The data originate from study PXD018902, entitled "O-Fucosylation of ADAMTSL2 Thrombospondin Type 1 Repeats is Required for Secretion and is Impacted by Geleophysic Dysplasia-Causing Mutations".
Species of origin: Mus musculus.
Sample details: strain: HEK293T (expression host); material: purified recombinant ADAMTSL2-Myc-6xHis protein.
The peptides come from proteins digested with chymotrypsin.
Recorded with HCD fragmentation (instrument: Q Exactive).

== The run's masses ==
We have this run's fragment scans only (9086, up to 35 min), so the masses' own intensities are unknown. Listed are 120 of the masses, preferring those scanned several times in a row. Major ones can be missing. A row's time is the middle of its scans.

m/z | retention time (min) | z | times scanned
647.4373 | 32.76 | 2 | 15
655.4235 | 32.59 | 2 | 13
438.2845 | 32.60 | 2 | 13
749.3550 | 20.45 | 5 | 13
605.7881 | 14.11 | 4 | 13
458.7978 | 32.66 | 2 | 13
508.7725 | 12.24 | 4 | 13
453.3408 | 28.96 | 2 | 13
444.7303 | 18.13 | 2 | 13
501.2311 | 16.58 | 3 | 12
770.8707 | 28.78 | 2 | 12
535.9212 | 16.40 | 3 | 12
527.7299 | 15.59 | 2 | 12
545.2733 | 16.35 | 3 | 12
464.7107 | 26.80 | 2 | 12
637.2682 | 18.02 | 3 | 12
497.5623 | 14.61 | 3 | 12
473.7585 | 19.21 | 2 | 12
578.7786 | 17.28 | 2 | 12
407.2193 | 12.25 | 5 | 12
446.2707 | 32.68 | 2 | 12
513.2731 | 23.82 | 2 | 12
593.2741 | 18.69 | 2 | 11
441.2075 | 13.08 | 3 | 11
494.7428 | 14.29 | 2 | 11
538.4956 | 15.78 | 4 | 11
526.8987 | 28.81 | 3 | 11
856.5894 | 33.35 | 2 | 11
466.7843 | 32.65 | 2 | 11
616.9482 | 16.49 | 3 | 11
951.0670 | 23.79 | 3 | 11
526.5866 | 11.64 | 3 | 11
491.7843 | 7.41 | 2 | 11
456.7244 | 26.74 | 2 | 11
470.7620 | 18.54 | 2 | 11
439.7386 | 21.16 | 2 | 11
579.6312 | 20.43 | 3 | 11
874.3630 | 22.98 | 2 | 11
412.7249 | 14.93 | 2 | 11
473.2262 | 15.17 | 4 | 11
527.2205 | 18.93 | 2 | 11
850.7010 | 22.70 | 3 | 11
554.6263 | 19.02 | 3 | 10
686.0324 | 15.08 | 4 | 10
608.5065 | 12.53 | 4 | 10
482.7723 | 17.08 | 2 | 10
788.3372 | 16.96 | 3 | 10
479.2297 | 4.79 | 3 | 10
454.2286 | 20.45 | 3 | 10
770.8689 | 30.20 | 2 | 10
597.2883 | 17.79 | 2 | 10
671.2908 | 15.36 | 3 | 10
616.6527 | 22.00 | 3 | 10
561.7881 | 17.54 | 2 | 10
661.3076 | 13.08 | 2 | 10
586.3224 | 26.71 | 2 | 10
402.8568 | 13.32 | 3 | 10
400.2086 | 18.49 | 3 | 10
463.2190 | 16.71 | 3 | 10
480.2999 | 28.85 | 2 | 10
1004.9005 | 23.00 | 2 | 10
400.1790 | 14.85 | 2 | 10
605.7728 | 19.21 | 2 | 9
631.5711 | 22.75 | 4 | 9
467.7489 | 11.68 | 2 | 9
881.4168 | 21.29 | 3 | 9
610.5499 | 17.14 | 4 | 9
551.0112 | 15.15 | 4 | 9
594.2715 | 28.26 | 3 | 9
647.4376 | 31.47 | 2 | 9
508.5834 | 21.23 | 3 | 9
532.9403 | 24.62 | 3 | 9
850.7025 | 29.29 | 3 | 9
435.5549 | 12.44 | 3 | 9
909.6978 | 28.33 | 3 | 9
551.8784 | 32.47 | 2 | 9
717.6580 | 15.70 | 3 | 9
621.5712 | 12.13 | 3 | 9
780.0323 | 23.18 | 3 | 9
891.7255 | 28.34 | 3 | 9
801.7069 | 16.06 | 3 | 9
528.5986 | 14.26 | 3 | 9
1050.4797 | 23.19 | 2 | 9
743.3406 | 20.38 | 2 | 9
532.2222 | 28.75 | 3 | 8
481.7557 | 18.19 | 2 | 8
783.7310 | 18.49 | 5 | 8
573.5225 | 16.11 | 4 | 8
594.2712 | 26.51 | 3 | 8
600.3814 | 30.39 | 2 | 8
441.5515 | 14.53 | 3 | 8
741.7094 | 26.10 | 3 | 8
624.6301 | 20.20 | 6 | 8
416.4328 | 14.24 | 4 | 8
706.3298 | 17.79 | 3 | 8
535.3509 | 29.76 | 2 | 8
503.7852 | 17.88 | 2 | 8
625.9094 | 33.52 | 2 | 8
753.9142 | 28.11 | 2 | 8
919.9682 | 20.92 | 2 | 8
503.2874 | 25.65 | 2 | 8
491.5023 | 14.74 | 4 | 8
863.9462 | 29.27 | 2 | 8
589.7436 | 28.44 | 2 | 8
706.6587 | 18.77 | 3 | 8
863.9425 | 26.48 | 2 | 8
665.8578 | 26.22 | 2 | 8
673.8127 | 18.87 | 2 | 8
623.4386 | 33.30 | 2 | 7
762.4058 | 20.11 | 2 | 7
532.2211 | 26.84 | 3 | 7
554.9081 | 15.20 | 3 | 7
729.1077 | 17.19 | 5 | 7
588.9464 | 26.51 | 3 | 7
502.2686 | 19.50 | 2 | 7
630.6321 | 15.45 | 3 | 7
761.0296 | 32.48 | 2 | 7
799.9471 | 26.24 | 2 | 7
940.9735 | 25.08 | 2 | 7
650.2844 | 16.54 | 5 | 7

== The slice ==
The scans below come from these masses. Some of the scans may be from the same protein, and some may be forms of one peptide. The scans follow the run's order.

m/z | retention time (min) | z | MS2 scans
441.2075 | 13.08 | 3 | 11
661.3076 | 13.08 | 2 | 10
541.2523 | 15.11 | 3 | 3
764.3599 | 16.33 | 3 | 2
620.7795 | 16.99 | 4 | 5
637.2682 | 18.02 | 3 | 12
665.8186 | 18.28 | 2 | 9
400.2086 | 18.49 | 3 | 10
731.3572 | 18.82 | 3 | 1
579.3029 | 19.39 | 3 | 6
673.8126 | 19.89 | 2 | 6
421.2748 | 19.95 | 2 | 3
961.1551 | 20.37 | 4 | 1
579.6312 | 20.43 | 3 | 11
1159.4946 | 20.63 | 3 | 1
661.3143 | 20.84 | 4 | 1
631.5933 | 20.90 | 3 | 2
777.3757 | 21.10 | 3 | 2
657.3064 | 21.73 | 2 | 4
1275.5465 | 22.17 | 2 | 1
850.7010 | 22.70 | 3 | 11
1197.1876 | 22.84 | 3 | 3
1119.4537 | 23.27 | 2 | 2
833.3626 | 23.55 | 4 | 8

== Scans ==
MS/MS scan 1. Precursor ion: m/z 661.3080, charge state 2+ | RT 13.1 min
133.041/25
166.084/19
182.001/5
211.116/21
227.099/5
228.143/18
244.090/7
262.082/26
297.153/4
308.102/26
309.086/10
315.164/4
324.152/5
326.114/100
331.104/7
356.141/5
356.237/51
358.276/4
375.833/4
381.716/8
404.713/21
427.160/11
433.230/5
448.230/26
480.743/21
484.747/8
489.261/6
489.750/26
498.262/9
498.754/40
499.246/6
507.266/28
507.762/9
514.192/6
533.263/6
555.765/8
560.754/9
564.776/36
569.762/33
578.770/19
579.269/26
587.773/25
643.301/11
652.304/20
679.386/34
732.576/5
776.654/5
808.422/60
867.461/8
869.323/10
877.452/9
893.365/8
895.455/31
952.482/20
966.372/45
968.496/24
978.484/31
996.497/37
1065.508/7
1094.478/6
First choice: ARKPPEESTC[Carbamidomethyl]F
Match confidence: almost certain
Other candidates: none
Marked peaks:
133.041/25 C(cam) immonium
166.084/19 y1
182.001/5 unknown
211.116/21 b2-NH3
227.099/5 internal-PE
228.143/18 b2
244.090/7 unknown
262.082/26 internal-TC[Carbamidomethyl]
297.153/4 unknown
308.102/26 y2-H2O
309.086/10 unknown
315.164/4 unknown
324.152/5 internal-PPE
326.114/100 y2
331.104/7 unknown
356.141/5 internal-PEE
356.237/51 b3
358.276/4 unknown
375.833/4 unknown
381.716/8 unknown
404.713/21 b7 2+
427.160/11 y3
433.230/5 unknown
448.230/26 b8 2+
480.743/21 unknown
484.747/8 unknown
489.261/6 unknown
489.750/26 b9-H2O 2+
498.262/9 unknown
498.754/40 b9 2+
499.246/6 unknown
507.266/28 unknown
507.762/9 unknown
514.192/6 y4
533.263/6 unknown
555.765/8 unknown
560.754/9 unknown
564.776/36 unknown
569.762/33 b10-H2O 2+
578.770/19 b10 2+
579.269/26 b10 2+ isotope
587.773/25 unknown
643.301/11 unknown
652.304/20 precursor-H2O 2+
679.386/34 b6
732.576/5 unknown
776.654/5 unknown
808.422/60 b7
867.461/8 a8
869.323/10 y7
877.452/9 b8-H2O
893.365/8 unknown
895.455/31 b8
952.482/20 unknown
966.372/45 y8
968.496/24 unknown
978.484/31 b9-H2O
996.497/37 b9
1065.508/7 unknown
1094.478/6 y9

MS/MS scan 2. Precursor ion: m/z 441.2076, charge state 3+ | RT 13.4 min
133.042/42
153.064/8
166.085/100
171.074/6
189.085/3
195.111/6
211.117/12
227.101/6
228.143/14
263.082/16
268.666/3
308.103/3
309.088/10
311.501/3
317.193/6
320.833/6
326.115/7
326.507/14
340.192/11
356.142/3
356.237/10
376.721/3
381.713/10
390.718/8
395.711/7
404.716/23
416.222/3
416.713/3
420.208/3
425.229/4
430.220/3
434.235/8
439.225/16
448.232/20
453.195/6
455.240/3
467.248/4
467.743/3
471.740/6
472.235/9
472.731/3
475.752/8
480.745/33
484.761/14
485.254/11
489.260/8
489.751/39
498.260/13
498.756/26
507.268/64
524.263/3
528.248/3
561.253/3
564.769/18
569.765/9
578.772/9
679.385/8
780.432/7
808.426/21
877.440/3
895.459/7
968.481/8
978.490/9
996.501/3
Same neutral mass as scan 1, at another charge and at about the same time. Recurring here: that scan's b7 2+, b8, b8 2+, b9, b9 2+, b10 2+, y1 and y2.
First choice: ARKPPEESTC[Carbamidomethyl]F
Match confidence: almost certain
Other candidates: none
Marked peaks:
133.042/42 C(cam) immonium
153.064/8 unknown
166.085/100 y1
171.074/6 internal-ST-H2O
189.085/3 internal-ST
195.111/6 internal-PP
211.117/12 b2-NH3
227.101/6 internal-PE
228.143/14 b2
263.082/16 unknown
268.666/3 unknown
308.103/3 y2-H2O
309.088/10 unknown
311.501/3 unknown
317.193/6 unknown
320.833/6 unknown
326.115/7 y2
326.507/14 unknown
340.192/11 b6 2+
356.142/3 internal-PEE
356.237/10 b3
376.721/3 unknown
381.713/10 unknown
390.718/8 unknown
395.711/7 b7-H2O 2+
404.716/23 b7 2+
416.222/3 unknown
416.713/3 unknown
420.208/3 unknown
425.229/4 unknown
430.220/3 unknown
434.235/8 unknown
439.225/16 b8-H2O 2+
448.232/20 b8 2+
453.195/6 internal-PPEE
455.240/3 unknown
467.248/4 unknown
467.743/3 unknown
471.740/6 unknown
472.235/9 unknown
472.731/3 unknown
475.752/8 unknown
480.745/33 unknown
484.761/14 unknown
485.254/11 unknown
489.260/8 unknown
489.751/39 b9-H2O 2+
498.260/13 unknown
498.756/26 b9 2+
507.268/64 unknown
524.263/3 unknown
528.248/3 unknown
561.253/3 unknown
564.769/18 unknown
569.765/9 b10-H2O 2+
578.772/9 b10 2+
679.385/8 b6
780.432/7 a7
808.426/21 b7
877.440/3 b8-H2O
895.459/7 b8
968.481/8 unknown
978.490/9 b9-H2O
996.501/3 b9

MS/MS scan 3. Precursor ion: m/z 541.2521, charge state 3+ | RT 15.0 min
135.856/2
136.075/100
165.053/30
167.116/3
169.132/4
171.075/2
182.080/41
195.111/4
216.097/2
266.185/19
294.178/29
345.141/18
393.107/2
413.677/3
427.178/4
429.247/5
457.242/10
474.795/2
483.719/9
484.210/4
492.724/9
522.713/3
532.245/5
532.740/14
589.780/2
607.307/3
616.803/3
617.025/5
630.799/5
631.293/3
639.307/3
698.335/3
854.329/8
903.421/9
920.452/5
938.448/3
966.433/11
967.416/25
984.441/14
First choice: QSPHM[Oxidation]HHLPPVYY
Match confidence: highly likely
Other candidates: none
Marked peaks:
135.856/2 unknown
136.075/100 Y immonium
165.053/30 unknown
167.116/3 internal-PP-CO
169.132/4 unknown
171.075/2 unknown
182.080/41 y1
195.111/4 internal-PP
216.097/2 b2
266.185/19 unknown
294.178/29 internal-PPV
345.141/18 y2
393.107/2 unknown
413.677/3 unknown
427.178/4 b7-H2O 2+
429.247/5 unknown
457.242/10 internal-PPVY
474.795/2 unknown
483.719/9 b8-H2O 2+
484.210/4 b8-NH3 2+
492.724/9 b8 2+
522.713/3 unknown
532.245/5 b9-H2O 2+
532.740/14 b9-NH3 2+
589.780/2 b10 2+
607.307/3 unknown
616.803/3 unknown
617.025/5 unknown
630.799/5 b11-NH3 2+
631.293/3 unknown
639.307/3 b11 2+
698.335/3 unknown
854.329/8 b7-NH3
903.421/9 unknown
920.452/5 unknown
938.448/3 unknown
966.433/11 b8-H2O
967.416/25 b8-NH3
984.441/14 b8

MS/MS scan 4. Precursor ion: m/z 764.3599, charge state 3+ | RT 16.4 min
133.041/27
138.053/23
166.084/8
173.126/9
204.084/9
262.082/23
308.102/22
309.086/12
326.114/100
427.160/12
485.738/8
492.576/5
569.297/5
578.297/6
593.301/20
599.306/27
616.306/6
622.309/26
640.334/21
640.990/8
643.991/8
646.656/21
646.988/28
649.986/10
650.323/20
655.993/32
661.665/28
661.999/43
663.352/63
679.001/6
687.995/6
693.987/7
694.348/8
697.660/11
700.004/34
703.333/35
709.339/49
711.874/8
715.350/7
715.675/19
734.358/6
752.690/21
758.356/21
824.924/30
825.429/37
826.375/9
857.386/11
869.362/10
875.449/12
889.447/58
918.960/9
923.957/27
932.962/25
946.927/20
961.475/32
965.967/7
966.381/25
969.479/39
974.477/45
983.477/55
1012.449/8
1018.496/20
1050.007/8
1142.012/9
Relative to scan 1, this peptide measures about 969.46 Da heavier. The peaks in common include scan 1's y1, y2, y3 and y8. Moved by the same mass, divided by the ion's charge: that scan's b7 2+ to 889.447 (b16 2+ here), b8 2+ to 932.962 (b17 2+ here), b9 2+ to 983.477 (b18 2+ here).
First choice: IRSGPEC[Carbamidomethyl]GLARKPPEESTC[Carbamidomethyl]F
Match confidence: almost certain
Other candidates: none
Marked peaks:
133.041/27 C(cam) immonium
138.053/23 unknown
166.084/8 y1
173.126/9 unknown
204.084/9 unknown
262.082/23 internal-TC[Carbamidomethyl]
308.102/22 y2-H2O
309.086/12 unknown
326.114/100 y2
427.160/12 y3
485.738/8 b9 2+
492.576/5 unknown
569.297/5 unknown
578.297/6 unknown
593.301/20 unknown
599.306/27 b11 2+
616.306/6 unknown
622.309/26 unknown
640.334/21 b6
640.990/8 unknown
643.991/8 unknown
646.656/21 unknown
646.988/28 unknown
649.986/10 unknown
650.323/20 unknown
655.993/32 unknown
661.665/28 unknown
661.999/43 unknown
663.352/63 b12 2+
679.001/6 unknown
687.995/6 unknown
693.987/7 unknown
694.348/8 unknown
697.660/11 unknown
700.004/34 unknown
703.333/35 unknown
709.339/49 y12-NH3 2+
711.874/8 b13 2+
715.350/7 unknown
715.675/19 unknown
734.358/6 unknown
752.690/21 unknown
758.356/21 precursor-H2O 3+
824.924/30 b15 2+
825.429/37 b15 2+ isotope
826.375/9 y14 2+
857.386/11 b8
869.362/10 unknown
875.449/12 unknown
889.447/58 b16 2+
918.960/9 unknown
923.957/27 b17-H2O 2+
932.962/25 b17 2+
946.927/20 unknown
961.475/32 unknown
965.967/7 unknown
966.381/25 y8
969.479/39 unknown
974.477/45 b18-H2O 2+
983.477/55 b18 2+
1012.449/8 unknown
1018.496/20 unknown
1050.007/8 unknown
1142.012/9 unknown

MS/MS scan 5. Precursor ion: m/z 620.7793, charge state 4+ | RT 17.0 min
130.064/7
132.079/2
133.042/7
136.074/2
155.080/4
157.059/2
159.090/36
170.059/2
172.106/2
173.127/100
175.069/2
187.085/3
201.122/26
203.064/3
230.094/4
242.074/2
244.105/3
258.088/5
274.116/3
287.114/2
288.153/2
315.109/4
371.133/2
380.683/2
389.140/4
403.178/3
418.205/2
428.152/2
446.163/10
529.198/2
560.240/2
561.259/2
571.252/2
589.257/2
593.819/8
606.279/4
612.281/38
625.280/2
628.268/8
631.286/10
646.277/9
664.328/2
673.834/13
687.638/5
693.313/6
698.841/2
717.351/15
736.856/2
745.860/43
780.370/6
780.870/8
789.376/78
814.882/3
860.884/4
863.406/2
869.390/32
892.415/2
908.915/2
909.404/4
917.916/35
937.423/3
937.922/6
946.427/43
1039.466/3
First choice: TVSDWGPC[Carbamidomethyl]SGSC[Carbamidomethyl]GQGRTIRHVY
Match confidence: almost certain
Other candidates: none
Marked peaks:
130.064/7 unknown
132.079/2 unknown
133.042/7 C(cam) immonium
136.074/2 Y immonium
155.080/4 internal-GP
157.059/2 unknown
159.090/36 W immonium
170.059/2 unknown
172.106/2 unknown
173.127/100 a2
175.069/2 internal-SD-CO
187.085/3 unknown
201.122/26 b2
203.064/3 internal-SD
230.094/4 internal-PC[Carbamidomethyl]-CO
242.074/2 unknown
244.105/3 internal-WG
258.088/5 internal-PC[Carbamidomethyl]
274.116/3 unknown
287.114/2 unknown
288.153/2 b3
315.109/4 internal-GPC[Carbamidomethyl]
371.133/2 internal-SDW-H2O
380.683/2 unknown
389.140/4 internal-SDW
403.178/3 b4
418.205/2 y3
428.152/2 unknown
446.163/10 internal-SDWG
529.198/2 unknown
560.240/2 unknown
561.259/2 a5
571.252/2 unknown
589.257/2 b5
593.819/8 y10 2+
606.279/4 unknown
612.281/38 y16 3+
625.280/2 unknown
628.268/8 b6-H2O
631.286/10 y17 3+
646.277/9 b6
664.328/2 unknown
673.834/13 y11 2+
687.638/5 unknown
693.313/6 y18 3+
698.841/2 unknown
717.351/15 y12 2+
736.856/2 y13-H2O 2+
745.860/43 y13 2+
780.370/6 y14-H2O 2+
780.870/8 y14-NH3 2+
789.376/78 y14 2+
814.882/3 unknown
860.884/4 y15-NH3 2+
863.406/2 unknown
869.390/32 y15 2+
892.415/2 unknown
908.915/2 y16-H2O 2+
909.404/4 y16-NH3 2+
917.916/35 y16 2+
937.423/3 y17-H2O 2+
937.922/6 y17-NH3 2+
946.427/43 y17 2+
1039.466/3 y18 2+

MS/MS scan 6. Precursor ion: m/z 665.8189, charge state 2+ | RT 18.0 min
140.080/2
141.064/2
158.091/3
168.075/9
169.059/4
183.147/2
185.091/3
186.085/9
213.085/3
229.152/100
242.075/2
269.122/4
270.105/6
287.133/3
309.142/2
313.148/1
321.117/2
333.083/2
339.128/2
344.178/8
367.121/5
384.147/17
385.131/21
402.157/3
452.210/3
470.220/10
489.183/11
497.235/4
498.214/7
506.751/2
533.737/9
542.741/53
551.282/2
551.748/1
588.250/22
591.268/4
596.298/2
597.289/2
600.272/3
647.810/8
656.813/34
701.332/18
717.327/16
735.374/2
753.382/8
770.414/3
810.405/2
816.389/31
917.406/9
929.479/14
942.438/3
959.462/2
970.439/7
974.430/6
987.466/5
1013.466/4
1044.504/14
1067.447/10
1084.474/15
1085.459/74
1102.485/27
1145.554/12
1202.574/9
First choice: QGTDIVRGC[Carbamidomethyl]DPL
Match confidence: almost certain
Other candidates: none
Marked peaks:
140.080/2 unknown
141.064/2 unknown
158.091/3 a2
168.075/9 b2-H2O
169.059/4 b2-NH3
183.147/2 unknown
185.091/3 internal-DP-CO
186.085/9 b2
213.085/3 internal-DP
229.152/100 y2
242.075/2 unknown
269.122/4 b3-H2O
270.105/6 b3-NH3
287.133/3 b3
309.142/2 unknown
313.148/1 unknown
321.117/2 unknown
333.083/2 internal-GC[Carbamidomethyl]D
339.128/2 unknown
344.178/8 y3
367.121/5 unknown
384.147/17 b4-H2O
385.131/21 b4-NH3
402.157/3 b4
452.210/3 unknown
470.220/10 unknown
489.183/11 internal-RGC[Carbamidomethyl]D
497.235/4 b5-H2O
498.214/7 b5-NH3
506.751/2 unknown
533.737/9 unknown
542.741/53 b10-H2O 2+
551.282/2 unknown
551.748/1 b10 2+
588.250/22 unknown
591.268/4 b11-H2O 2+
596.298/2 b6-H2O
597.289/2 b6-NH3
600.272/3 b11 2+
647.810/8 unknown
656.813/34 precursor-H2O 2+
701.332/18 unknown
717.327/16 y6
735.374/2 unknown
753.382/8 b7-NH3
770.414/3 b7
810.405/2 b8-NH3
816.389/31 y7
917.406/9 unknown
929.479/14 y8
942.438/3 unknown
959.462/2 a9
970.439/7 b9-NH3
974.430/6 unknown
987.466/5 b9
1013.466/4 unknown
1044.504/14 y9
1067.447/10 unknown
1084.474/15 b10-H2O
1085.459/74 b10-NH3
1102.485/27 b10
1145.554/12 y10
1202.574/9 y11

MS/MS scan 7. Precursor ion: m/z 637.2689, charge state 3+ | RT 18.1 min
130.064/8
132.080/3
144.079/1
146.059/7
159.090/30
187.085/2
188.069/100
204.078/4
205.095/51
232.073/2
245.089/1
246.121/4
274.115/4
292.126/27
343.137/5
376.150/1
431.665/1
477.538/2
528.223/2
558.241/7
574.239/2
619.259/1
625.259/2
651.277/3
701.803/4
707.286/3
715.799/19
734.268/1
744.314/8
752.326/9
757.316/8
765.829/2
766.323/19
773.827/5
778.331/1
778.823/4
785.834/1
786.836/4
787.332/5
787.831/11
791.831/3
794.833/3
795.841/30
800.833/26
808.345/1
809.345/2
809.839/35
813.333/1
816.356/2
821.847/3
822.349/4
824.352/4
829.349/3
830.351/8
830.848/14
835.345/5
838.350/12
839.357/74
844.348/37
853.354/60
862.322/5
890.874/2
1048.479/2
First choice: C[Carbamidomethyl]AGREC[Carbamidomethyl]QPRWETSSW
Match confidence: almost certain
Other candidates: none
Marked peaks:
130.064/8 unknown
132.080/3 unknown
144.079/1 unknown
146.059/7 unknown
159.090/30 W immonium
187.085/2 y1-H2O
188.069/100 unknown
204.078/4 a2
205.095/51 y1
232.073/2 b2
245.089/1 unknown
246.121/4 unknown
274.115/4 y2-H2O
292.126/27 y2
343.137/5 unknown
376.150/1 unknown
431.665/1 b7 2+
477.538/2 unknown
528.223/2 unknown
558.241/7 b9 2+
574.239/2 b5
619.259/1 unknown
625.259/2 unknown
651.277/3 b10 2+
701.803/4 unknown
707.286/3 b11-NH3 2+
715.799/19 b11 2+
734.268/1 b6
744.314/8 unknown
752.326/9 unknown
757.316/8 b12-H2O 2+
765.829/2 unknown
766.323/19 b12 2+
773.827/5 unknown
778.331/1 unknown
778.823/4 unknown
785.834/1 unknown
786.836/4 unknown
787.332/5 unknown
787.831/11 unknown
791.831/3 unknown
794.833/3 unknown
795.841/30 unknown
800.833/26 b13-H2O 2+
808.345/1 unknown
809.345/2 unknown
809.839/35 b13 2+
813.333/1 unknown
816.356/2 unknown
821.847/3 unknown
822.349/4 unknown
824.352/4 unknown
829.349/3 unknown
830.351/8 unknown
830.848/14 unknown
835.345/5 unknown
838.350/12 unknown
839.357/74 unknown
844.348/37 b14-H2O 2+
853.354/60 b14 2+
862.322/5 b7
890.874/2 unknown
1048.479/2 y8

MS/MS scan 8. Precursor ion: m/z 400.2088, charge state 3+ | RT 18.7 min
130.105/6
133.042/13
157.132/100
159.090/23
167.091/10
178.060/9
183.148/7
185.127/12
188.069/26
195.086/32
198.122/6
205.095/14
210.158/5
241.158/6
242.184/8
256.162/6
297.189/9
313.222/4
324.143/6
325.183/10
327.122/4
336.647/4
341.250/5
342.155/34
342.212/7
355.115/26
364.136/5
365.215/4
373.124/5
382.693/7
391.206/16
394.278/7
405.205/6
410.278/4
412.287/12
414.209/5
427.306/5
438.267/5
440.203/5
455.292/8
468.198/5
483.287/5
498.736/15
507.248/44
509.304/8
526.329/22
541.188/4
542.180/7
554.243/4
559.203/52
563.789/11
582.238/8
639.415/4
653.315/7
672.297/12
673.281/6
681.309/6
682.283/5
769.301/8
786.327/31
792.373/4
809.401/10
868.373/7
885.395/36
First choice: AIKVNLC[Carbamidomethyl]GHW isolated at M+1
Match confidence: almost certain
Other candidates: none
Marked peaks:
130.105/6 unknown
133.042/13 C(cam) immonium
157.132/100 a2
159.090/23 W immonium
167.091/10 internal-GH-CO
178.060/9 unknown
183.148/7 unknown
185.127/12 b2
188.069/26 unknown
195.086/32 internal-GH
198.122/6 unknown
205.095/14 y1
210.158/5 unknown
241.158/6 unknown
242.184/8 internal-IK
256.162/6 unknown
297.189/9 unknown
313.222/4 b3
324.143/6 y2-H2O
325.183/10 unknown
327.122/4 unknown
336.647/4 y5 2+
341.250/5 internal-IKV
342.155/34 y2
342.212/7 internal-KVN
355.115/26 internal-C[Carbamidomethyl]GH
364.136/5 unknown
365.215/4 unknown
373.124/5 unknown
382.693/7 unknown
391.206/16 unknown
394.278/7 b4-H2O
405.205/6 unknown
410.278/4 unknown
412.287/12 b4
414.209/5 unknown
427.306/5 unknown
438.267/5 unknown
440.203/5 unknown
455.292/8 internal-IKVN
468.198/5 internal-LC[Carbamidomethyl]GH
483.287/5 unknown
498.736/15 y8-NH3 2+
507.248/44 y8 2+
509.304/8 b5-NH3
526.329/22 b5
541.188/4 unknown
542.180/7 unknown
554.243/4 unknown
559.203/52 y4
563.789/11 y9 2+
582.238/8 unknown
639.415/4 b6
653.315/7 unknown
672.297/12 unknown
673.281/6 unknown
681.309/6 unknown
682.283/5 unknown
769.301/8 y6-NH3
786.327/31 y6
792.373/4 unknown
809.401/10 unknown
868.373/7 y7-NH3
885.395/36 y7

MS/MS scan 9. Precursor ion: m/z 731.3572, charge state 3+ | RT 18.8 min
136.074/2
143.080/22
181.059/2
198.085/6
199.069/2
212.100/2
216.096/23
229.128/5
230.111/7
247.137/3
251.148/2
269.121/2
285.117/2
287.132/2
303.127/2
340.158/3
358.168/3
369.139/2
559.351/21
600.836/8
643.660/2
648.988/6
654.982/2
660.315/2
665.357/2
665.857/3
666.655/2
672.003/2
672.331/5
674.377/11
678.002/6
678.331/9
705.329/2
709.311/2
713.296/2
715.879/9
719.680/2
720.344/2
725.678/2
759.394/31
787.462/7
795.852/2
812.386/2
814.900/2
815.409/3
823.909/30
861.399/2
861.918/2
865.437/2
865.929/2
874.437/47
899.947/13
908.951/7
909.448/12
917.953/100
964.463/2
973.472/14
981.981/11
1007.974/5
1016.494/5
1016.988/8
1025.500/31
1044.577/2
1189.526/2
First choice: AASQSTESTERQELDSARLL
Match confidence: almost certain
Other candidates: none
Marked peaks:
136.074/2 unknown
143.080/22 b2
181.059/2 unknown
198.085/6 internal-SQ-H2O
199.069/2 unknown
212.100/2 b3-H2O
216.096/23 internal-SQ
229.128/5 unknown
230.111/7 b3
247.137/3 unknown
251.148/2 unknown
269.121/2 internal-ASQ-H2O
285.117/2 internal-SQS-H2O
287.132/2 internal-ASQ
303.127/2 internal-SQS
340.158/3 b4-H2O
358.168/3 b4
369.139/2 unknown
559.351/21 y5
600.836/8 y10 2+
643.660/2 unknown
648.988/6 unknown
654.982/2 unknown
660.315/2 unknown
665.357/2 y11 2+
665.857/3 y11 2+ isotope
666.655/2 unknown
672.003/2 unknown
672.331/5 unknown
674.377/11 y6
678.002/6 unknown
678.331/9 unknown
705.329/2 unknown
709.311/2 unknown
713.296/2 unknown
715.879/9 y12 2+
719.680/2 unknown
720.344/2 unknown
725.678/2 precursor-NH3 3+
759.394/31 y13 2+
787.462/7 y7
795.852/2 unknown
812.386/2 unknown
814.900/2 y14-H2O 2+
815.409/3 y14-NH3 2+
823.909/30 y14 2+
861.399/2 unknown
861.918/2 unknown
865.437/2 y15-H2O 2+
865.929/2 y15-NH3 2+
874.437/47 y15 2+
899.947/13 unknown
908.951/7 y16-H2O 2+
909.448/12 y16-NH3 2+
917.953/100 y16 2+
964.463/2 unknown
973.472/14 y17-NH3 2+
981.981/11 y17 2+
1007.974/5 unknown
1016.494/5 y18-H2O 2+
1016.988/8 y18-NH3 2+
1025.500/31 y18 2+
1044.577/2 unknown
1189.526/2 unknown

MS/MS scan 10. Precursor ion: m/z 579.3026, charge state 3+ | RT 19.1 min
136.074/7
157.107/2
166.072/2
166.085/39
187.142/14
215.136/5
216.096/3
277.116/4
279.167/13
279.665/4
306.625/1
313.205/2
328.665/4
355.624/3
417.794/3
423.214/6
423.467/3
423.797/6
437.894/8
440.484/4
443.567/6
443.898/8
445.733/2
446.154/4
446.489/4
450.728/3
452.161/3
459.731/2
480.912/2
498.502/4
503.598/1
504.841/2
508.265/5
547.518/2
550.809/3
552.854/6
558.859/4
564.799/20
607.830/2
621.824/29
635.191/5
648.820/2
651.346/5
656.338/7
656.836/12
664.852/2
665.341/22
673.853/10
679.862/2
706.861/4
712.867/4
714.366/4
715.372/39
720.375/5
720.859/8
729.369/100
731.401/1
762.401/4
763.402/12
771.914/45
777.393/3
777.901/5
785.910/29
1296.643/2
First choice: RQTSSERLGLNSQLF
Match confidence: almost certain
Other candidates: none
Marked peaks:
136.074/7 unknown
157.107/2 unknown
166.072/2 unknown
166.085/39 y1
187.142/14 unknown
215.136/5 unknown
216.096/3 internal-SQ
277.116/4 unknown
279.167/13 y2
279.665/4 unknown
306.625/1 unknown
313.205/2 unknown
328.665/4 unknown
355.624/3 unknown
417.794/3 unknown
423.214/6 b7 2+
423.467/3 unknown
423.797/6 unknown
437.894/8 unknown
440.484/4 unknown
443.567/6 unknown
443.898/8 unknown
445.733/2 unknown
446.154/4 unknown
446.489/4 unknown
450.728/3 unknown
452.161/3 unknown
459.731/2 unknown
480.912/2 unknown
498.502/4 unknown
503.598/1 unknown
504.841/2 unknown
508.265/5 b9 2+
547.518/2 unknown
550.809/3 unknown
552.854/6 unknown
558.859/4 unknown
564.799/20 b10 2+
607.830/2 unknown
621.824/29 b11 2+
635.191/5 unknown
648.820/2 unknown
651.346/5 unknown
656.338/7 b12-H2O 2+
656.836/12 unknown
664.852/2 unknown
665.341/22 b12 2+
673.853/10 unknown
679.862/2 unknown
706.861/4 unknown
712.867/4 unknown
714.366/4 unknown
715.372/39 unknown
720.375/5 unknown
720.859/8 b13-NH3 2+
729.369/100 b13 2+
731.401/1 unknown
762.401/4 unknown
763.402/12 unknown
771.914/45 unknown
777.393/3 b14-NH3 2+
777.901/5 b14-NH3 2+ isotope
785.910/29 b14 2+
1296.643/2 unknown

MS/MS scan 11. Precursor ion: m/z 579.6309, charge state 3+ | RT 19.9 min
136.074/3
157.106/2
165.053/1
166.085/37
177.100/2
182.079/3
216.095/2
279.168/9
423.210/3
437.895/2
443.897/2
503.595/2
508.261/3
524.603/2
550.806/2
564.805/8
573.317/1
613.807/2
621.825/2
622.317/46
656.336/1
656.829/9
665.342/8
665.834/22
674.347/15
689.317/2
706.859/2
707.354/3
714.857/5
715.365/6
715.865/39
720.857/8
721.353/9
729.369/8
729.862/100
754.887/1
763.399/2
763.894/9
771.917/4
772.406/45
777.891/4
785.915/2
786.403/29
Compared with scan 10, this peptide measures about 0.98 Da heavier. The peaks in common include scan 10's b7 2+, b9 2+, b10 2+, y1 and y2. Shifted by that mass, divided by the ion's charge: that scan's b11 2+ to 622.317, b12 2+ to 665.834, b13 2+ to 729.862, b14 2+ to 786.403.
First choice: RQTSSERLGLN[Deamidated]SQLF
Match confidence: highly likely
Other candidates: none
Marked peaks:
136.074/3 unknown
157.106/2 unknown
165.053/1 unknown
166.085/37 y1
177.100/2 unknown
182.079/3 unknown
216.095/2 internal-SQ
279.168/9 y2
423.210/3 b7 2+
437.895/2 unknown
443.897/2 unknown
503.595/2 unknown
508.261/3 b9 2+
524.603/2 unknown
550.806/2 unknown
564.805/8 b10 2+
573.317/1 unknown
613.807/2 b11-NH3 2+
621.825/2 unknown
622.317/46 b11 2+
656.336/1 unknown
656.829/9 b12-H2O 2+
665.342/8 unknown
665.834/22 b12 2+
674.347/15 unknown
689.317/2 b6
706.859/2 unknown
707.354/3 unknown
714.857/5 unknown
715.365/6 unknown
715.865/39 unknown
720.857/8 b13-H2O 2+
721.353/9 b13-NH3 2+
729.369/8 unknown
729.862/100 b13 2+
754.887/1 unknown
763.399/2 unknown
763.894/9 unknown
771.917/4 unknown
772.406/45 unknown
777.891/4 b14-NH3 2+
785.915/2 unknown
786.403/29 b14 2+

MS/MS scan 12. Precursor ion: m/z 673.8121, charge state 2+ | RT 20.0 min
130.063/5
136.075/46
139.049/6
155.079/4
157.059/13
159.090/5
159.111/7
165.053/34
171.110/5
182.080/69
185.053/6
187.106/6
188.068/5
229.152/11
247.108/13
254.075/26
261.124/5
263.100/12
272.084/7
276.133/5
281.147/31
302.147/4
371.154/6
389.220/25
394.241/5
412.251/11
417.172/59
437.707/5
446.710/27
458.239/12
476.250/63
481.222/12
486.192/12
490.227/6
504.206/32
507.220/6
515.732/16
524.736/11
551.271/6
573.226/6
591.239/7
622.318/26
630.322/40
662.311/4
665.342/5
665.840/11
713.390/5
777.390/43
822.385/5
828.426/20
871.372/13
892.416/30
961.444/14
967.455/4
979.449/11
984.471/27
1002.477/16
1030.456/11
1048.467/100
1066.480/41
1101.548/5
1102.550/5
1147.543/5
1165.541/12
First choice: KM[Oxidation]LSPGFDSSVY
Match confidence: almost certain
Other candidates: none
Marked peaks:
130.063/5 unknown
136.075/46 Y immonium
139.049/6 unknown
155.079/4 internal-PG
157.059/13 unknown
159.090/5 unknown
159.111/7 internal-SV-CO
165.053/34 unknown
171.110/5 unknown
182.080/69 y1
185.053/6 unknown
187.106/6 internal-SV
188.068/5 unknown
229.152/11 unknown
247.108/13 unknown
254.075/26 unknown
261.124/5 internal-M[Oxidation]L
263.100/12 internal-FD
272.084/7 unknown
276.133/5 b2
281.147/31 y2
302.147/4 internal-PGF
371.154/6 unknown
389.220/25 b3
394.241/5 unknown
412.251/11 b4-CH4SO
417.172/59 internal-PGFD
437.707/5 b8-H2O 2+
446.710/27 b8 2+
458.239/12 b4-H2O
476.250/63 b4
481.222/12 b9-H2O 2+
486.192/12 unknown
490.227/6 b9 2+
504.206/32 internal-PGFDS
507.220/6 unknown
515.732/16 unknown
524.736/11 b10-H2O 2+
551.271/6 unknown
573.226/6 unknown
591.239/7 internal-PGFDSS
622.318/26 unknown
630.322/40 b6
662.311/4 unknown
665.342/5 unknown
665.840/11 unknown
713.390/5 b7-CH4SO
777.390/43 b7
822.385/5 unknown
828.426/20 unknown
871.372/13 y8
892.416/30 b8
961.444/14 b9-H2O
967.455/4 unknown
979.449/11 b9
984.471/27 unknown
1002.477/16 b10-CH4SO
1030.456/11 unknown
1048.467/100 b10-H2O
1066.480/41 b10
1101.548/5 b11-CH4SO
1102.550/5 b11-CH4SO isotope
1147.543/5 b11-H2O
1165.541/12 b11

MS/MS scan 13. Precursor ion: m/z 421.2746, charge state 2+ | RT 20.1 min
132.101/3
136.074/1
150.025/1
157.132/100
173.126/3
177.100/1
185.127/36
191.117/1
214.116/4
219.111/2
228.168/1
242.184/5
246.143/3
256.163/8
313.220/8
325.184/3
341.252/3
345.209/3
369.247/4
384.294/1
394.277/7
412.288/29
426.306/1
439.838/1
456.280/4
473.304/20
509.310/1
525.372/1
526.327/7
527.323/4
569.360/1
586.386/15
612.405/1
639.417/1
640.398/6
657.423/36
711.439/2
First choice: ALAIKVNL
Match confidence: almost certain
Other candidates: none
Marked peaks:
132.101/3 y1
136.074/1 unknown
150.025/1 unknown
157.132/100 a2
173.126/3 unknown
177.100/1 unknown
185.127/36 b2
191.117/1 unknown
214.116/4 internal-VN
219.111/2 unknown
228.168/1 a3
242.184/5 internal-IK
246.143/3 y2
256.163/8 b3
313.220/8 internal-AIK
325.184/3 unknown
341.252/3 a4
345.209/3 y3
369.247/4 b4
384.294/1 unknown
394.277/7 unknown
412.288/29 internal-AIKV
426.306/1 internal-LAIK
439.838/1 unknown
456.280/4 y4-NH3
473.304/20 y4
509.310/1 unknown
525.372/1 unknown
526.327/7 unknown
527.323/4 unknown
569.360/1 y5-NH3
586.386/15 y5
612.405/1 unknown
639.417/1 unknown
640.398/6 y6-NH3
657.423/36 y6
711.439/2 unknown

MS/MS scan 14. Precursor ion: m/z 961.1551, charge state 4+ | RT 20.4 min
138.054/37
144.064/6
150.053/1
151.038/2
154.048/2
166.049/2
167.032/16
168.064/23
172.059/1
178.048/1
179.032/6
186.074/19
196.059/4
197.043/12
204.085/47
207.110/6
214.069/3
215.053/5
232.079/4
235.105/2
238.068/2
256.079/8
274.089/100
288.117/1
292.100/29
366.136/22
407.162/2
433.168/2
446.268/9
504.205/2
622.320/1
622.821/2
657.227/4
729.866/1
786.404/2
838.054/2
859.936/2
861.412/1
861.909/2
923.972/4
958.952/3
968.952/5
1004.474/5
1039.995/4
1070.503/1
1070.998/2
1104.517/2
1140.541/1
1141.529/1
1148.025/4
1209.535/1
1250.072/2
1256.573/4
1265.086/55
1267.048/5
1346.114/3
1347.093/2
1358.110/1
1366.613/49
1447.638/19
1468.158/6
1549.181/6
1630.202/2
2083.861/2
First choice: no peptide assigned

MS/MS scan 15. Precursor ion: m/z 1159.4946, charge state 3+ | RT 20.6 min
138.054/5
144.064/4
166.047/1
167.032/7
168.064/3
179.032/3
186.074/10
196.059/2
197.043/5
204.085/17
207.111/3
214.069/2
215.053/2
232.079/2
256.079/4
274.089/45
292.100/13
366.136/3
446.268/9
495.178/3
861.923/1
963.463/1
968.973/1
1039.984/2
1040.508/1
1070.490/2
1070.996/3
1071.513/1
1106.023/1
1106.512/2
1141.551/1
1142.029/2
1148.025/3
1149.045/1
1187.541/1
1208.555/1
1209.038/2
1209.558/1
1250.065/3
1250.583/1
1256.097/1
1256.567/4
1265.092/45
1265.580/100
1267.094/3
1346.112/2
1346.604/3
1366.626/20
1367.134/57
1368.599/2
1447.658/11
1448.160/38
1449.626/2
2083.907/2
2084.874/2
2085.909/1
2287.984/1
First choice: no confident match

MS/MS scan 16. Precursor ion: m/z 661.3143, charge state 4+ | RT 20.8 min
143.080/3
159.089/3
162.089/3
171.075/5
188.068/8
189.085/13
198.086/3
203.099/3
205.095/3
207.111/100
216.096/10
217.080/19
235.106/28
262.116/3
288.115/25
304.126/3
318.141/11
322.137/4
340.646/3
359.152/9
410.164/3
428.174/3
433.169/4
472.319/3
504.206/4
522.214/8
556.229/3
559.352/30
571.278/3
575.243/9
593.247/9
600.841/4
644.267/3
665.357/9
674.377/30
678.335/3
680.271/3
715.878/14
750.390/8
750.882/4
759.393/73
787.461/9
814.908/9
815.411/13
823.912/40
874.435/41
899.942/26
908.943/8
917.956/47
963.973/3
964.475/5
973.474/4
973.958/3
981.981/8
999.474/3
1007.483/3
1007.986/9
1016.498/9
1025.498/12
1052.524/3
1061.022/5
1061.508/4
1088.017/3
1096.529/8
Relative to scan 9, the neutral mass is about 450.18 Da heavier. Recurring here: scan 9's y11 2+, y12 2+, y13 2+, y14 2+, y15 2+, y16 2+, y17 2+ and y18 2+. Moved by the same mass: that scan's b2 to 593.247 (b6 here).
First choice: SFSEAASQSTESTERQELDSARLL
Match confidence: almost certain
Other candidates: none
Marked peaks:
143.080/3 internal-AA
159.089/3 unknown
162.089/3 unknown
171.075/5 internal-ST-H2O
188.068/8 unknown
189.085/13 internal-ST
198.086/3 internal-SQ-H2O
203.099/3 unknown
205.095/3 unknown
207.111/100 a2
216.096/10 internal-SQ
217.080/19 internal-SE
235.106/28 b2
262.116/3 unknown
288.115/25 internal-SEA
304.126/3 b3-H2O
318.141/11 unknown
322.137/4 b3
340.646/3 unknown
359.152/9 internal-SEAA
410.164/3 unknown
428.174/3 unknown
433.169/4 b4-H2O
472.319/3 y4
504.206/4 b5-H2O
522.214/8 b5
556.229/3 unknown
559.352/30 y5
571.278/3 unknown
575.243/9 b6-H2O
593.247/9 b6
600.841/4 y10 2+
644.267/3 unknown
665.357/9 y11 2+
674.377/30 y6
678.335/3 unknown
680.271/3 unknown
715.878/14 y12 2+
750.390/8 y13-H2O 2+
750.882/4 y13-NH3 2+
759.393/73 y13 2+
787.461/9 y7
814.908/9 y14-H2O 2+
815.411/13 y14-H2O 2+ isotope
823.912/40 y14 2+
874.435/41 y15 2+
899.942/26 unknown
908.943/8 y16-H2O 2+
917.956/47 y16 2+
963.973/3 unknown
964.475/5 unknown
973.474/4 y17-NH3 2+
973.958/3 unknown
981.981/8 y17 2+
999.474/3 unknown
1007.483/3 unknown
1007.986/9 unknown
1016.498/9 y18-H2O 2+
1025.498/12 y18 2+
1052.524/3 unknown
1061.022/5 y19 2+
1061.508/4 unknown
1088.017/3 y20-NH3 2+
1096.529/8 y20 2+

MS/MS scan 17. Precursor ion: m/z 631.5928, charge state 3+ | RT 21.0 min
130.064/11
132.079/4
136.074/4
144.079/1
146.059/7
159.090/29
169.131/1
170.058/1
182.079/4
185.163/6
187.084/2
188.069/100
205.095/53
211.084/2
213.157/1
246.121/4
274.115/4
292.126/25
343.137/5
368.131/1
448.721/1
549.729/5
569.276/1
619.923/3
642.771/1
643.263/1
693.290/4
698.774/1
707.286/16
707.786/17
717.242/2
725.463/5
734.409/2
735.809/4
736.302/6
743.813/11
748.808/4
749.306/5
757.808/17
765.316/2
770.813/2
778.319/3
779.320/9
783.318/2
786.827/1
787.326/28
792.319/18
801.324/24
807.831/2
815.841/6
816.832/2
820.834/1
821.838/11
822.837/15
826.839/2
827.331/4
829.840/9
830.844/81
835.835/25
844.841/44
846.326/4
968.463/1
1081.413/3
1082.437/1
Relative to scan 7, this peptide measures about 17.03 Da lighter. The peaks in common include scan 7's y1 and y2. Moved by the same mass, divided by the ion's charge: scan 7's b6 to 717.242, b9 2+ to 549.729, b10 2+ to 642.771, b11 2+ to 707.286, b12 2+ to 757.808.
First choice: C[Pyro-carbamidomethyl]AGREC[Carbamidomethyl]QPRWETSSW
Match confidence: more likely than not
Other candidates: none
Marked peaks:
130.064/11 unknown
132.079/4 unknown
136.074/4 unknown
144.079/1 unknown
146.059/7 unknown
159.090/29 W immonium
169.131/1 unknown
170.058/1 unknown
182.079/4 unknown
185.163/6 unknown
187.084/2 y1-H2O
188.069/100 unknown
205.095/53 y1
211.084/2 unknown
213.157/1 unknown
246.121/4 unknown
274.115/4 y2-H2O
292.126/25 y2
343.137/5 unknown
368.131/1 unknown
448.721/1 unknown
549.729/5 b9 2+
569.276/1 internal-PRWE
619.923/3 unknown
642.771/1 b10 2+
643.263/1 unknown
693.290/4 unknown
698.774/1 b11-NH3 2+
707.286/16 b11 2+
707.786/17 b11 2+ isotope
717.242/2 b6
725.463/5 unknown
734.409/2 unknown
735.809/4 unknown
736.302/6 unknown
743.813/11 unknown
748.808/4 b12-H2O 2+
749.306/5 b12-H2O 2+ isotope
757.808/17 b12 2+
765.316/2 unknown
770.813/2 unknown
778.319/3 unknown
779.320/9 unknown
783.318/2 unknown
786.827/1 unknown
787.326/28 unknown
792.319/18 b13-H2O 2+
801.324/24 b13 2+
807.831/2 unknown
815.841/6 unknown
816.832/2 unknown
820.834/1 unknown
821.838/11 unknown
822.837/15 unknown
826.839/2 unknown
827.331/4 unknown
829.840/9 unknown
830.844/81 unknown
835.835/25 b14-H2O 2+
844.841/44 b14 2+
846.326/4 unknown
968.463/1 unknown
1081.413/3 b9-NH3
1082.437/1 unknown

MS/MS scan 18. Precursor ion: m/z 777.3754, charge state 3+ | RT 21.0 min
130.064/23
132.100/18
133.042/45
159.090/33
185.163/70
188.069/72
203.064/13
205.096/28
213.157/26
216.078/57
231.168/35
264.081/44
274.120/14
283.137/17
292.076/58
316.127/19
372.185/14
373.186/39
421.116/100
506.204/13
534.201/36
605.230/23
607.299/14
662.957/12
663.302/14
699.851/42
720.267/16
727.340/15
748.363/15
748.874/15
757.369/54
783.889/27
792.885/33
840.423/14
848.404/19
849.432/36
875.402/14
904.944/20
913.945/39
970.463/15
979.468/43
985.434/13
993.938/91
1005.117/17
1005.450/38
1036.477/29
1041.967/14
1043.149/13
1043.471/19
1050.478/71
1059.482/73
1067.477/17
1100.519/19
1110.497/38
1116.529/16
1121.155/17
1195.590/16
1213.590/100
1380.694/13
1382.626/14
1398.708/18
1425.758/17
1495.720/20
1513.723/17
First choice: VLC[Carbamidomethyl]MELAN[Deamidated]GKPQIRSGPEC[Carbamidomethyl]GL
Match confidence: almost certain
Other candidates: none
Marked peaks:
130.064/23 unknown
132.100/18 y1
133.042/45 C(cam) immonium
159.090/33 unknown
185.163/70 a2
188.069/72 unknown
203.064/13 unknown
205.096/28 unknown
213.157/26 b2
216.078/57 unknown
231.168/35 unknown
264.081/44 internal-C[Carbamidomethyl]M-CO
274.120/14 internal-LC[Carbamidomethyl]
283.137/17 unknown
292.076/58 internal-C[Carbamidomethyl]M
316.127/19 unknown
372.185/14 internal-AN[Deamidated]GK
373.186/39 b3
421.116/100 internal-C[Carbamidomethyl]ME
506.204/13 unknown
534.201/36 internal-LC[Carbamidomethyl]ME
605.230/23 unknown
607.299/14 y11 2+
662.957/12 unknown
663.302/14 b12-NH3 2+
699.851/42 y13 2+
720.267/16 unknown
727.340/15 unknown
748.363/15 y14-H2O 2+
748.874/15 unknown
757.369/54 y14 2+
783.889/27 y15-H2O 2+
792.885/33 y15 2+
840.423/14 y16-H2O 2+
848.404/19 unknown
849.432/36 y16 2+
875.402/14 y8
904.944/20 y17-H2O 2+
913.945/39 y17 2+
970.463/15 y9-H2O
979.468/43 y18 2+
985.434/13 unknown
993.938/91 unknown
1005.117/17 unknown
1005.450/38 unknown
1036.477/29 unknown
1041.967/14 unknown
1043.149/13 unknown
1043.471/19 unknown
1050.478/71 y19-H2O 2+
1059.482/73 y19 2+
1067.477/17 unknown
1100.519/19 b10-NH3
1110.497/38 unknown
1116.529/16 y10
1121.155/17 unknown
1195.590/16 y11-H2O
1213.590/100 y11
1380.694/13 y13-H2O
1382.626/14 unknown
1398.708/18 y13
1425.758/17 unknown
1495.720/20 y14-H2O
1513.723/17 y14

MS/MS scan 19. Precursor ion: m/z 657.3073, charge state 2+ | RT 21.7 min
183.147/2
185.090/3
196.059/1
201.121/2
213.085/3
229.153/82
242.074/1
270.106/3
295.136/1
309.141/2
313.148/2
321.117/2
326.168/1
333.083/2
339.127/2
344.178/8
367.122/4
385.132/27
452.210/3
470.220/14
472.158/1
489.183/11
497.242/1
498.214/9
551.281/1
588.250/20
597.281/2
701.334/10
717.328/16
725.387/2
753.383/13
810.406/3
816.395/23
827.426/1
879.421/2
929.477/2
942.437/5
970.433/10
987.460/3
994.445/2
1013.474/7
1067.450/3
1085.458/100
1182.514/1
Relative to scan 6, the neutral mass is about 17.02 Da lighter. Shared peaks include that scan's y2, y3, y6, y7 and y8. Shifted by that mass: scan 6's b3 to 270.106, b4 to 385.132, b7 to 753.383, b9 to 970.433, b10 to 1085.458.
First choice: [Gln->pyro-Glu]-QGTDIVRGC[Carbamidomethyl]DPL
Match confidence: almost certain
Other candidates: none
Marked peaks:
183.147/2 unknown
185.090/3 internal-DP-CO
196.059/1 unknown
201.121/2 unknown
213.085/3 internal-DP
229.153/82 y2
242.074/1 unknown
270.106/3 b3
295.136/1 unknown
309.141/2 unknown
313.148/2 unknown
321.117/2 unknown
326.168/1 y3-H2O
333.083/2 internal-GC[Carbamidomethyl]D
339.127/2 unknown
344.178/8 y3
367.122/4 b4-H2O
385.132/27 b4
452.210/3 unknown
470.220/14 a5
472.158/1 unknown
489.183/11 internal-RGC[Carbamidomethyl]D
497.242/1 unknown
498.214/9 b5
551.281/1 unknown
588.250/20 unknown
597.281/2 b6
701.334/10 unknown
717.328/16 y6
725.387/2 a7
753.383/13 b7
810.406/3 b8
816.395/23 y7
827.426/1 unknown
879.421/2 unknown
929.477/2 y8
942.437/5 a9
970.433/10 b9
987.460/3 unknown
994.445/2 unknown
1013.474/7 unknown
1067.450/3 b10-H2O
1085.458/100 b10
1182.514/1 b11

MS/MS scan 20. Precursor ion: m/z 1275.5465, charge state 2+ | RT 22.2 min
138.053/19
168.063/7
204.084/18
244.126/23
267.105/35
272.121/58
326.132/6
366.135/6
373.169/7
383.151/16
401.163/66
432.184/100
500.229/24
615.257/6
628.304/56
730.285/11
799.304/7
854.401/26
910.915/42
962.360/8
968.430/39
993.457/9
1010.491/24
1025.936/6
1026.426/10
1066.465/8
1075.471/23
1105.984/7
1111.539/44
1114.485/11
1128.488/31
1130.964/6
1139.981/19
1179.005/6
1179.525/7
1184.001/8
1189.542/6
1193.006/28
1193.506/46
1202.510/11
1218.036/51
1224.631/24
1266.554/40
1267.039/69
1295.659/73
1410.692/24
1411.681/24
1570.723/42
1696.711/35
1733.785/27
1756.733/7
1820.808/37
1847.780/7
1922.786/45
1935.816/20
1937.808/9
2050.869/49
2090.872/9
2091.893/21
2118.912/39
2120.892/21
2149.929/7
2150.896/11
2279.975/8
First choice: DGVEVDDSYC[Carbamidomethyl]DALTRPEPVHEF
Match confidence: almost certain
Other candidates: none
Marked peaks:
138.053/19 unknown
168.063/7 unknown
204.084/18 unknown
244.126/23 a3
267.105/35 internal-HE
272.121/58 b3
326.132/6 unknown
366.135/6 unknown
373.169/7 a4
383.151/16 b4-H2O
401.163/66 b4
432.184/100 y3
500.229/24 b5
615.257/6 b6
628.304/56 y5
730.285/11 b7
799.304/7 b8-H2O
854.401/26 y7
910.915/42 y15 2+
962.360/8 b9-H2O
968.430/39 y16 2+
993.457/9 y8-NH3
1010.491/24 y8
1025.936/6 y17 2+
1026.426/10 unknown
1066.465/8 y18-H2O 2+
1075.471/23 y18 2+
1105.984/7 unknown
1111.539/44 y9
1114.485/11 unknown
1128.488/31 b20 2+
1130.964/6 unknown
1139.981/19 y19 2+
1179.005/6 unknown
1179.525/7 unknown
1184.001/8 b21-H2O 2+
1189.542/6 y20 2+
1193.006/28 b21 2+
1193.506/46 b21 2+ isotope
1202.510/11 unknown
1218.036/51 y21 2+
1224.631/24 y10
1266.554/40 precursor-H2O 2+
1267.039/69 precursor-NH3 2+
1295.659/73 y11
1410.692/24 y12
1411.681/24 unknown
1570.723/42 y13
1696.711/35 b15
1733.785/27 y14
1756.733/7 unknown
1820.808/37 y15
1847.780/7 unknown
1922.786/45 b17
1935.816/20 y16
1937.808/9 unknown
2050.869/49 y17
2090.872/9 unknown
2091.893/21 unknown
2118.912/39 b19
2120.892/21 unknown
2149.929/7 y18
2150.896/11 unknown
2279.975/8 unknown

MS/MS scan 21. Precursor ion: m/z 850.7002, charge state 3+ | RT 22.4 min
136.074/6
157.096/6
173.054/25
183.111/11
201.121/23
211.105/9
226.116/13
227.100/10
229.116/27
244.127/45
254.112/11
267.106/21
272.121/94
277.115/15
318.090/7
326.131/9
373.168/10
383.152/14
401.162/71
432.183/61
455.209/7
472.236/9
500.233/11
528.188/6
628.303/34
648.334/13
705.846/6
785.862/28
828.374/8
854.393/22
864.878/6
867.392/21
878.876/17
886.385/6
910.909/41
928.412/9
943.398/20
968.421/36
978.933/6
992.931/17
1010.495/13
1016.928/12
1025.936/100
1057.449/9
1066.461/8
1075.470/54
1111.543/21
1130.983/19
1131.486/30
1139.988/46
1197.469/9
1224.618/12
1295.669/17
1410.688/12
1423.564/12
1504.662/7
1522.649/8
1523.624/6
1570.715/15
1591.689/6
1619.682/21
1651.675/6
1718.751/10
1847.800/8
Same neutral mass as scan 20, in a different charge state and at about the same time. Recurring here: that scan's y11, y12, y13, y15 2+, y16 2+, y17 2+, y18 2+ and y19 2+.
First choice: DGVEVDDSYC[Carbamidomethyl]DALTRPEPVHEF
Match confidence: almost certain
Other candidates: none
Marked peaks:
136.074/6 Y immonium
157.096/6 internal-GV
173.054/25 b2
183.111/11 unknown
201.121/23 internal-VE-CO
211.105/9 internal-VE-H2O
226.116/13 unknown
227.100/10 internal-PE
229.116/27 internal-VE
244.127/45 a3
254.112/11 b3-H2O
267.106/21 internal-HE
272.121/94 b3
277.115/15 y2-H2O
318.090/7 internal-DDS
326.131/9 unknown
373.168/10 a4
383.152/14 b4-H2O
401.162/71 b4
432.183/61 y3
455.209/7 unknown
472.236/9 a5
500.233/11 b5
528.188/6 unknown
628.303/34 y5
648.334/13 y11 2+
705.846/6 y12 2+
785.862/28 y13 2+
828.374/8 unknown
854.393/22 y7
864.878/6 unknown
867.392/21 y14 2+
878.876/17 unknown
886.385/6 unknown
910.909/41 y15 2+
928.412/9 unknown
943.398/20 unknown
968.421/36 y16 2+
978.933/6 unknown
992.931/17 unknown
1010.495/13 y8
1016.928/12 y17-H2O 2+
1025.936/100 y17 2+
1057.449/9 unknown
1066.461/8 y18-H2O 2+
1075.470/54 y18 2+
1111.543/21 y9
1130.983/19 y19-H2O 2+
1131.486/30 y19-NH3 2+
1139.988/46 y19 2+
1197.469/9 unknown
1224.618/12 y10
1295.669/17 y11
1410.688/12 y12
1423.564/12 unknown
1504.662/7 unknown
1522.649/8 unknown
1523.624/6 unknown
1570.715/15 y13
1591.689/6 unknown
1619.682/21 unknown
1651.675/6 unknown
1718.751/10 unknown
1847.800/8 unknown

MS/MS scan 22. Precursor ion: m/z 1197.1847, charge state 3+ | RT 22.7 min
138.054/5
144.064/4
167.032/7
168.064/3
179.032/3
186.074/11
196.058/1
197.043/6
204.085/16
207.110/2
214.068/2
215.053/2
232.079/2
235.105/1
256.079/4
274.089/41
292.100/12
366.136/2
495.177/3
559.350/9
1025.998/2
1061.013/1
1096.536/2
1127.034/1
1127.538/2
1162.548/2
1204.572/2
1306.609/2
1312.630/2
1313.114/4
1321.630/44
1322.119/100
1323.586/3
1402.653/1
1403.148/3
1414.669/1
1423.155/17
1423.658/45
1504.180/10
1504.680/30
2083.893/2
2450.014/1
First choice: no peptide assigned

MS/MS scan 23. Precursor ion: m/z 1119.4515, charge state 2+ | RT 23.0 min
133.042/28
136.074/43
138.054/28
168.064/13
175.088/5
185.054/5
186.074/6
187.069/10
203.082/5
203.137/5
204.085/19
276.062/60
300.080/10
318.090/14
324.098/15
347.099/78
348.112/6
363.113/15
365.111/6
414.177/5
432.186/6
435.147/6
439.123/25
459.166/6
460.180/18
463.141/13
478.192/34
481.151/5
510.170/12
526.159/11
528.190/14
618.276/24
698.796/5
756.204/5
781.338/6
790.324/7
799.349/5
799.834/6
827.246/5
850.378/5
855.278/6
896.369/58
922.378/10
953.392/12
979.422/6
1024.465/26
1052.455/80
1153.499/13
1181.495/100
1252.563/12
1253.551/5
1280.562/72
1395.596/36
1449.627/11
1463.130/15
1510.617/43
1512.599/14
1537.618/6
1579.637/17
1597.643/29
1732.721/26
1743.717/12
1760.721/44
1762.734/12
First choice: AMC[Carbamidomethyl]VRYDGVEVDDSYC[Carbamidomethyl]DAL
Match confidence: almost certain
Other candidates: none
Marked peaks:
133.042/28 C(cam) immonium
136.074/43 Y immonium
138.054/28 unknown
168.064/13 unknown
175.088/5 a2
185.054/5 unknown
186.074/6 unknown
187.069/10 internal-DA
203.082/5 b2
203.137/5 y2
204.085/19 unknown
276.062/60 internal-C[Carbamidomethyl]D
300.080/10 internal-DDS-H2O
318.090/14 internal-DDS
324.098/15 internal-YC[Carbamidomethyl]
347.099/78 internal-C[Carbamidomethyl]DA
348.112/6 unknown
363.113/15 b3
365.111/6 unknown
414.177/5 unknown
432.186/6 unknown
435.147/6 unknown
439.123/25 internal-YC[Carbamidomethyl]D
459.166/6 internal-EVDD
460.180/18 y4-H2O
463.141/13 unknown
478.192/34 y4
481.151/5 internal-DDSY
510.170/12 unknown
526.159/11 internal-DSYC[Carbamidomethyl]
528.190/14 unknown
618.276/24 b5
698.796/5 unknown
756.204/5 unknown
781.338/6 b6
790.324/7 b14-H2O 2+
799.349/5 unknown
799.834/6 unknown
827.246/5 unknown
850.378/5 unknown
855.278/6 unknown
896.369/58 b7
922.378/10 unknown
953.392/12 b8
979.422/6 unknown
1024.465/26 a9
1052.455/80 b9
1153.499/13 a10
1181.495/100 b10
1252.563/12 a11
1253.551/5 unknown
1280.562/72 b11
1395.596/36 b12
1449.627/11 unknown
1463.130/15 unknown
1510.617/43 b13
1512.599/14 unknown
1537.618/6 unknown
1579.637/17 b14-H2O
1597.643/29 b14
1732.721/26 a15
1743.717/12 unknown
1760.721/44 b15
1762.734/12 unknown

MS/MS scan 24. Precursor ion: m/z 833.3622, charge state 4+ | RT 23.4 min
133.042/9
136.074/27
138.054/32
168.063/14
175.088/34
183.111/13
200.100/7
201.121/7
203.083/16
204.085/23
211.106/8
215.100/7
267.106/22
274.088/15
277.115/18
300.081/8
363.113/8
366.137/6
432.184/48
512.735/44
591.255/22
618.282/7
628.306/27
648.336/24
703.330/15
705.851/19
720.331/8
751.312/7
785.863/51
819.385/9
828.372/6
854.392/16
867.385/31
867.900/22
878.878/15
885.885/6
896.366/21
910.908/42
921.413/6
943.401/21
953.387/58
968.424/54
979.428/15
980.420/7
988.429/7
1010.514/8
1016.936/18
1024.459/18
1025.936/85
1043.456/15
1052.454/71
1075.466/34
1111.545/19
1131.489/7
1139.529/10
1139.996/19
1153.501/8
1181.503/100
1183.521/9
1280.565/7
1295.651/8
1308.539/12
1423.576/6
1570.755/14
Against scan 21, the neutral mass is about 780.34 Da heavier. Recurring here: scan 21's y12 2+, y13 2+, y14 2+, y15 2+, y16 2+, y17 2+, y18 2+ and y19 2+. Moved by the same mass: scan 21's b2 to 953.387 (b8 here), b3 to 1052.454 (b9 here), b4 to 1181.503 (b10 here), b5 to 1280.565 (b11 here).
First choice: AMC[Carbamidomethyl]VRYDGVEVDDSYC[Carbamidomethyl]DALTRPEPVHEF
Match confidence: almost certain
Other candidates: none
Marked peaks:
133.042/9 C(cam) immonium
136.074/27 Y immonium
138.054/32 unknown
168.063/14 unknown
175.088/34 a2
183.111/13 unknown
200.100/7 unknown
201.121/7 unknown
203.083/16 b2
204.085/23 unknown
211.106/8 unknown
215.100/7 internal-VD
267.106/22 internal-HE
274.088/15 unknown
277.115/18 y2-H2O
300.081/8 unknown
363.113/8 b3
366.137/6 unknown
432.184/48 y3
512.735/44 unknown
591.255/22 b10 2+
618.282/7 b5
628.306/27 y5
648.336/24 y11 2+
703.330/15 unknown
705.851/19 y12 2+
720.331/8 unknown
751.312/7 unknown
785.863/51 y13 2+
819.385/9 unknown
828.372/6 unknown
854.392/16 y7
867.385/31 y14 2+
867.900/22 unknown
878.878/15 unknown
885.885/6 unknown
896.366/21 b7
910.908/42 y15 2+
921.413/6 unknown
943.401/21 unknown
953.387/58 b8
968.424/54 y16 2+
979.428/15 unknown
980.420/7 unknown
988.429/7 unknown
1010.514/8 y8
1016.936/18 y17-H2O 2+
1024.459/18 a9
1025.936/85 y17 2+
1043.456/15 y26 3+
1052.454/71 b9
1075.466/34 y18 2+
1111.545/19 y9
1131.489/7 y19-NH3 2+
1139.529/10 unknown
1139.996/19 y19 2+
1153.501/8 a10
1181.503/100 b10
1183.521/9 unknown
1280.565/7 b11
1295.651/8 y11
1308.539/12 unknown
1423.576/6 unknown
1570.755/14 unknown

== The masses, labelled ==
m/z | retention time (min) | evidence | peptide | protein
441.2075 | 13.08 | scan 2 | ARKPPEESTC[Carbamidomethyl]F | Adamtsl2
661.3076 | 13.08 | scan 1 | ARKPPEESTC[Carbamidomethyl]F | Adamtsl2
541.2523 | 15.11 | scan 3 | QSPHM[Oxidation]HHLPPVYY | Adamtsl2
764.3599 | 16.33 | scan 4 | IRSGPEC[Carbamidomethyl]GLARKPPEESTC[Carbamidomethyl]F | Adamtsl2
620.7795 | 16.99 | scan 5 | TVSDWGPC[Carbamidomethyl]SGSC[Carbamidomethyl]GQGRTIRHVY | Adamtsl2
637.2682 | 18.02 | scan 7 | C[Carbamidomethyl]AGREC[Carbamidomethyl]QPRWETSSW | Adamtsl2
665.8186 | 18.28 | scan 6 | QGTDIVRGC[Carbamidomethyl]DPL | Adamtsl2
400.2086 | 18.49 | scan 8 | AIKVNLC[Carbamidomethyl]GHW isolated at M+1 | Adamtsl2
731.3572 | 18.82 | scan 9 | AASQSTESTERQELDSARLL | Adamtsl2
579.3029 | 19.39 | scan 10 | RQTSSERLGLNSQLF | Adamtsl2
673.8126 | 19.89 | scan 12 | KM[Oxidation]LSPGFDSSVY | Adamtsl2
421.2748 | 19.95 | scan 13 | ALAIKVNL | Adamtsl2
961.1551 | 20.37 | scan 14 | not assigned | -
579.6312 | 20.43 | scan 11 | RQTSSERLGLN[Deamidated]SQLF | Adamtsl2
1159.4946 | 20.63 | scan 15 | not assigned | -
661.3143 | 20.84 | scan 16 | SFSEAASQSTESTERQELDSARLL | Adamtsl2
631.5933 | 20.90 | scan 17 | C[Pyro-carbamidomethyl]AGREC[Carbamidomethyl]QPRWETSSW (uncertain) | Adamtsl2, if the peptide is right
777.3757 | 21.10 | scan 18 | VLC[Carbamidomethyl]MELAN[Deamidated]GKPQIRSGPEC[Carbamidomethyl]GL | Adamtsl2
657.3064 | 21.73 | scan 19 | [Gln->pyro-Glu]-QGTDIVRGC[Carbamidomethyl]DPL | Adamtsl2
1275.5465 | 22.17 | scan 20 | DGVEVDDSYC[Carbamidomethyl]DALTRPEPVHEF | Adamtsl2
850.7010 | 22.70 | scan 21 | DGVEVDDSYC[Carbamidomethyl]DALTRPEPVHEF | Adamtsl2
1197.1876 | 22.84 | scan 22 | not assigned | -
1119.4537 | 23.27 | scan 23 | AMC[Carbamidomethyl]VRYDGVEVDDSYC[Carbamidomethyl]DAL | Adamtsl2
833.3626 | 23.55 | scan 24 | AMC[Carbamidomethyl]VRYDGVEVDDSYC[Carbamidomethyl]DALTRPEPVHEF | Adamtsl2

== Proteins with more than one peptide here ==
- Scans 1, 2, 3, 4, 5, 6, 7, 8, 9, 10, 11, 12, 13, 16, 18, 19, 20, 21, 23 and 24: 16 peptides of ADAMTS-like protein 2 (Adamtsl2, Q7TSK7). These scans cover residues 332-368, 379-393, 595-637, 657-668, 748-769, 825-856, 888-899 and 931-942 of its 957 residues. Scan 17 may belong here too.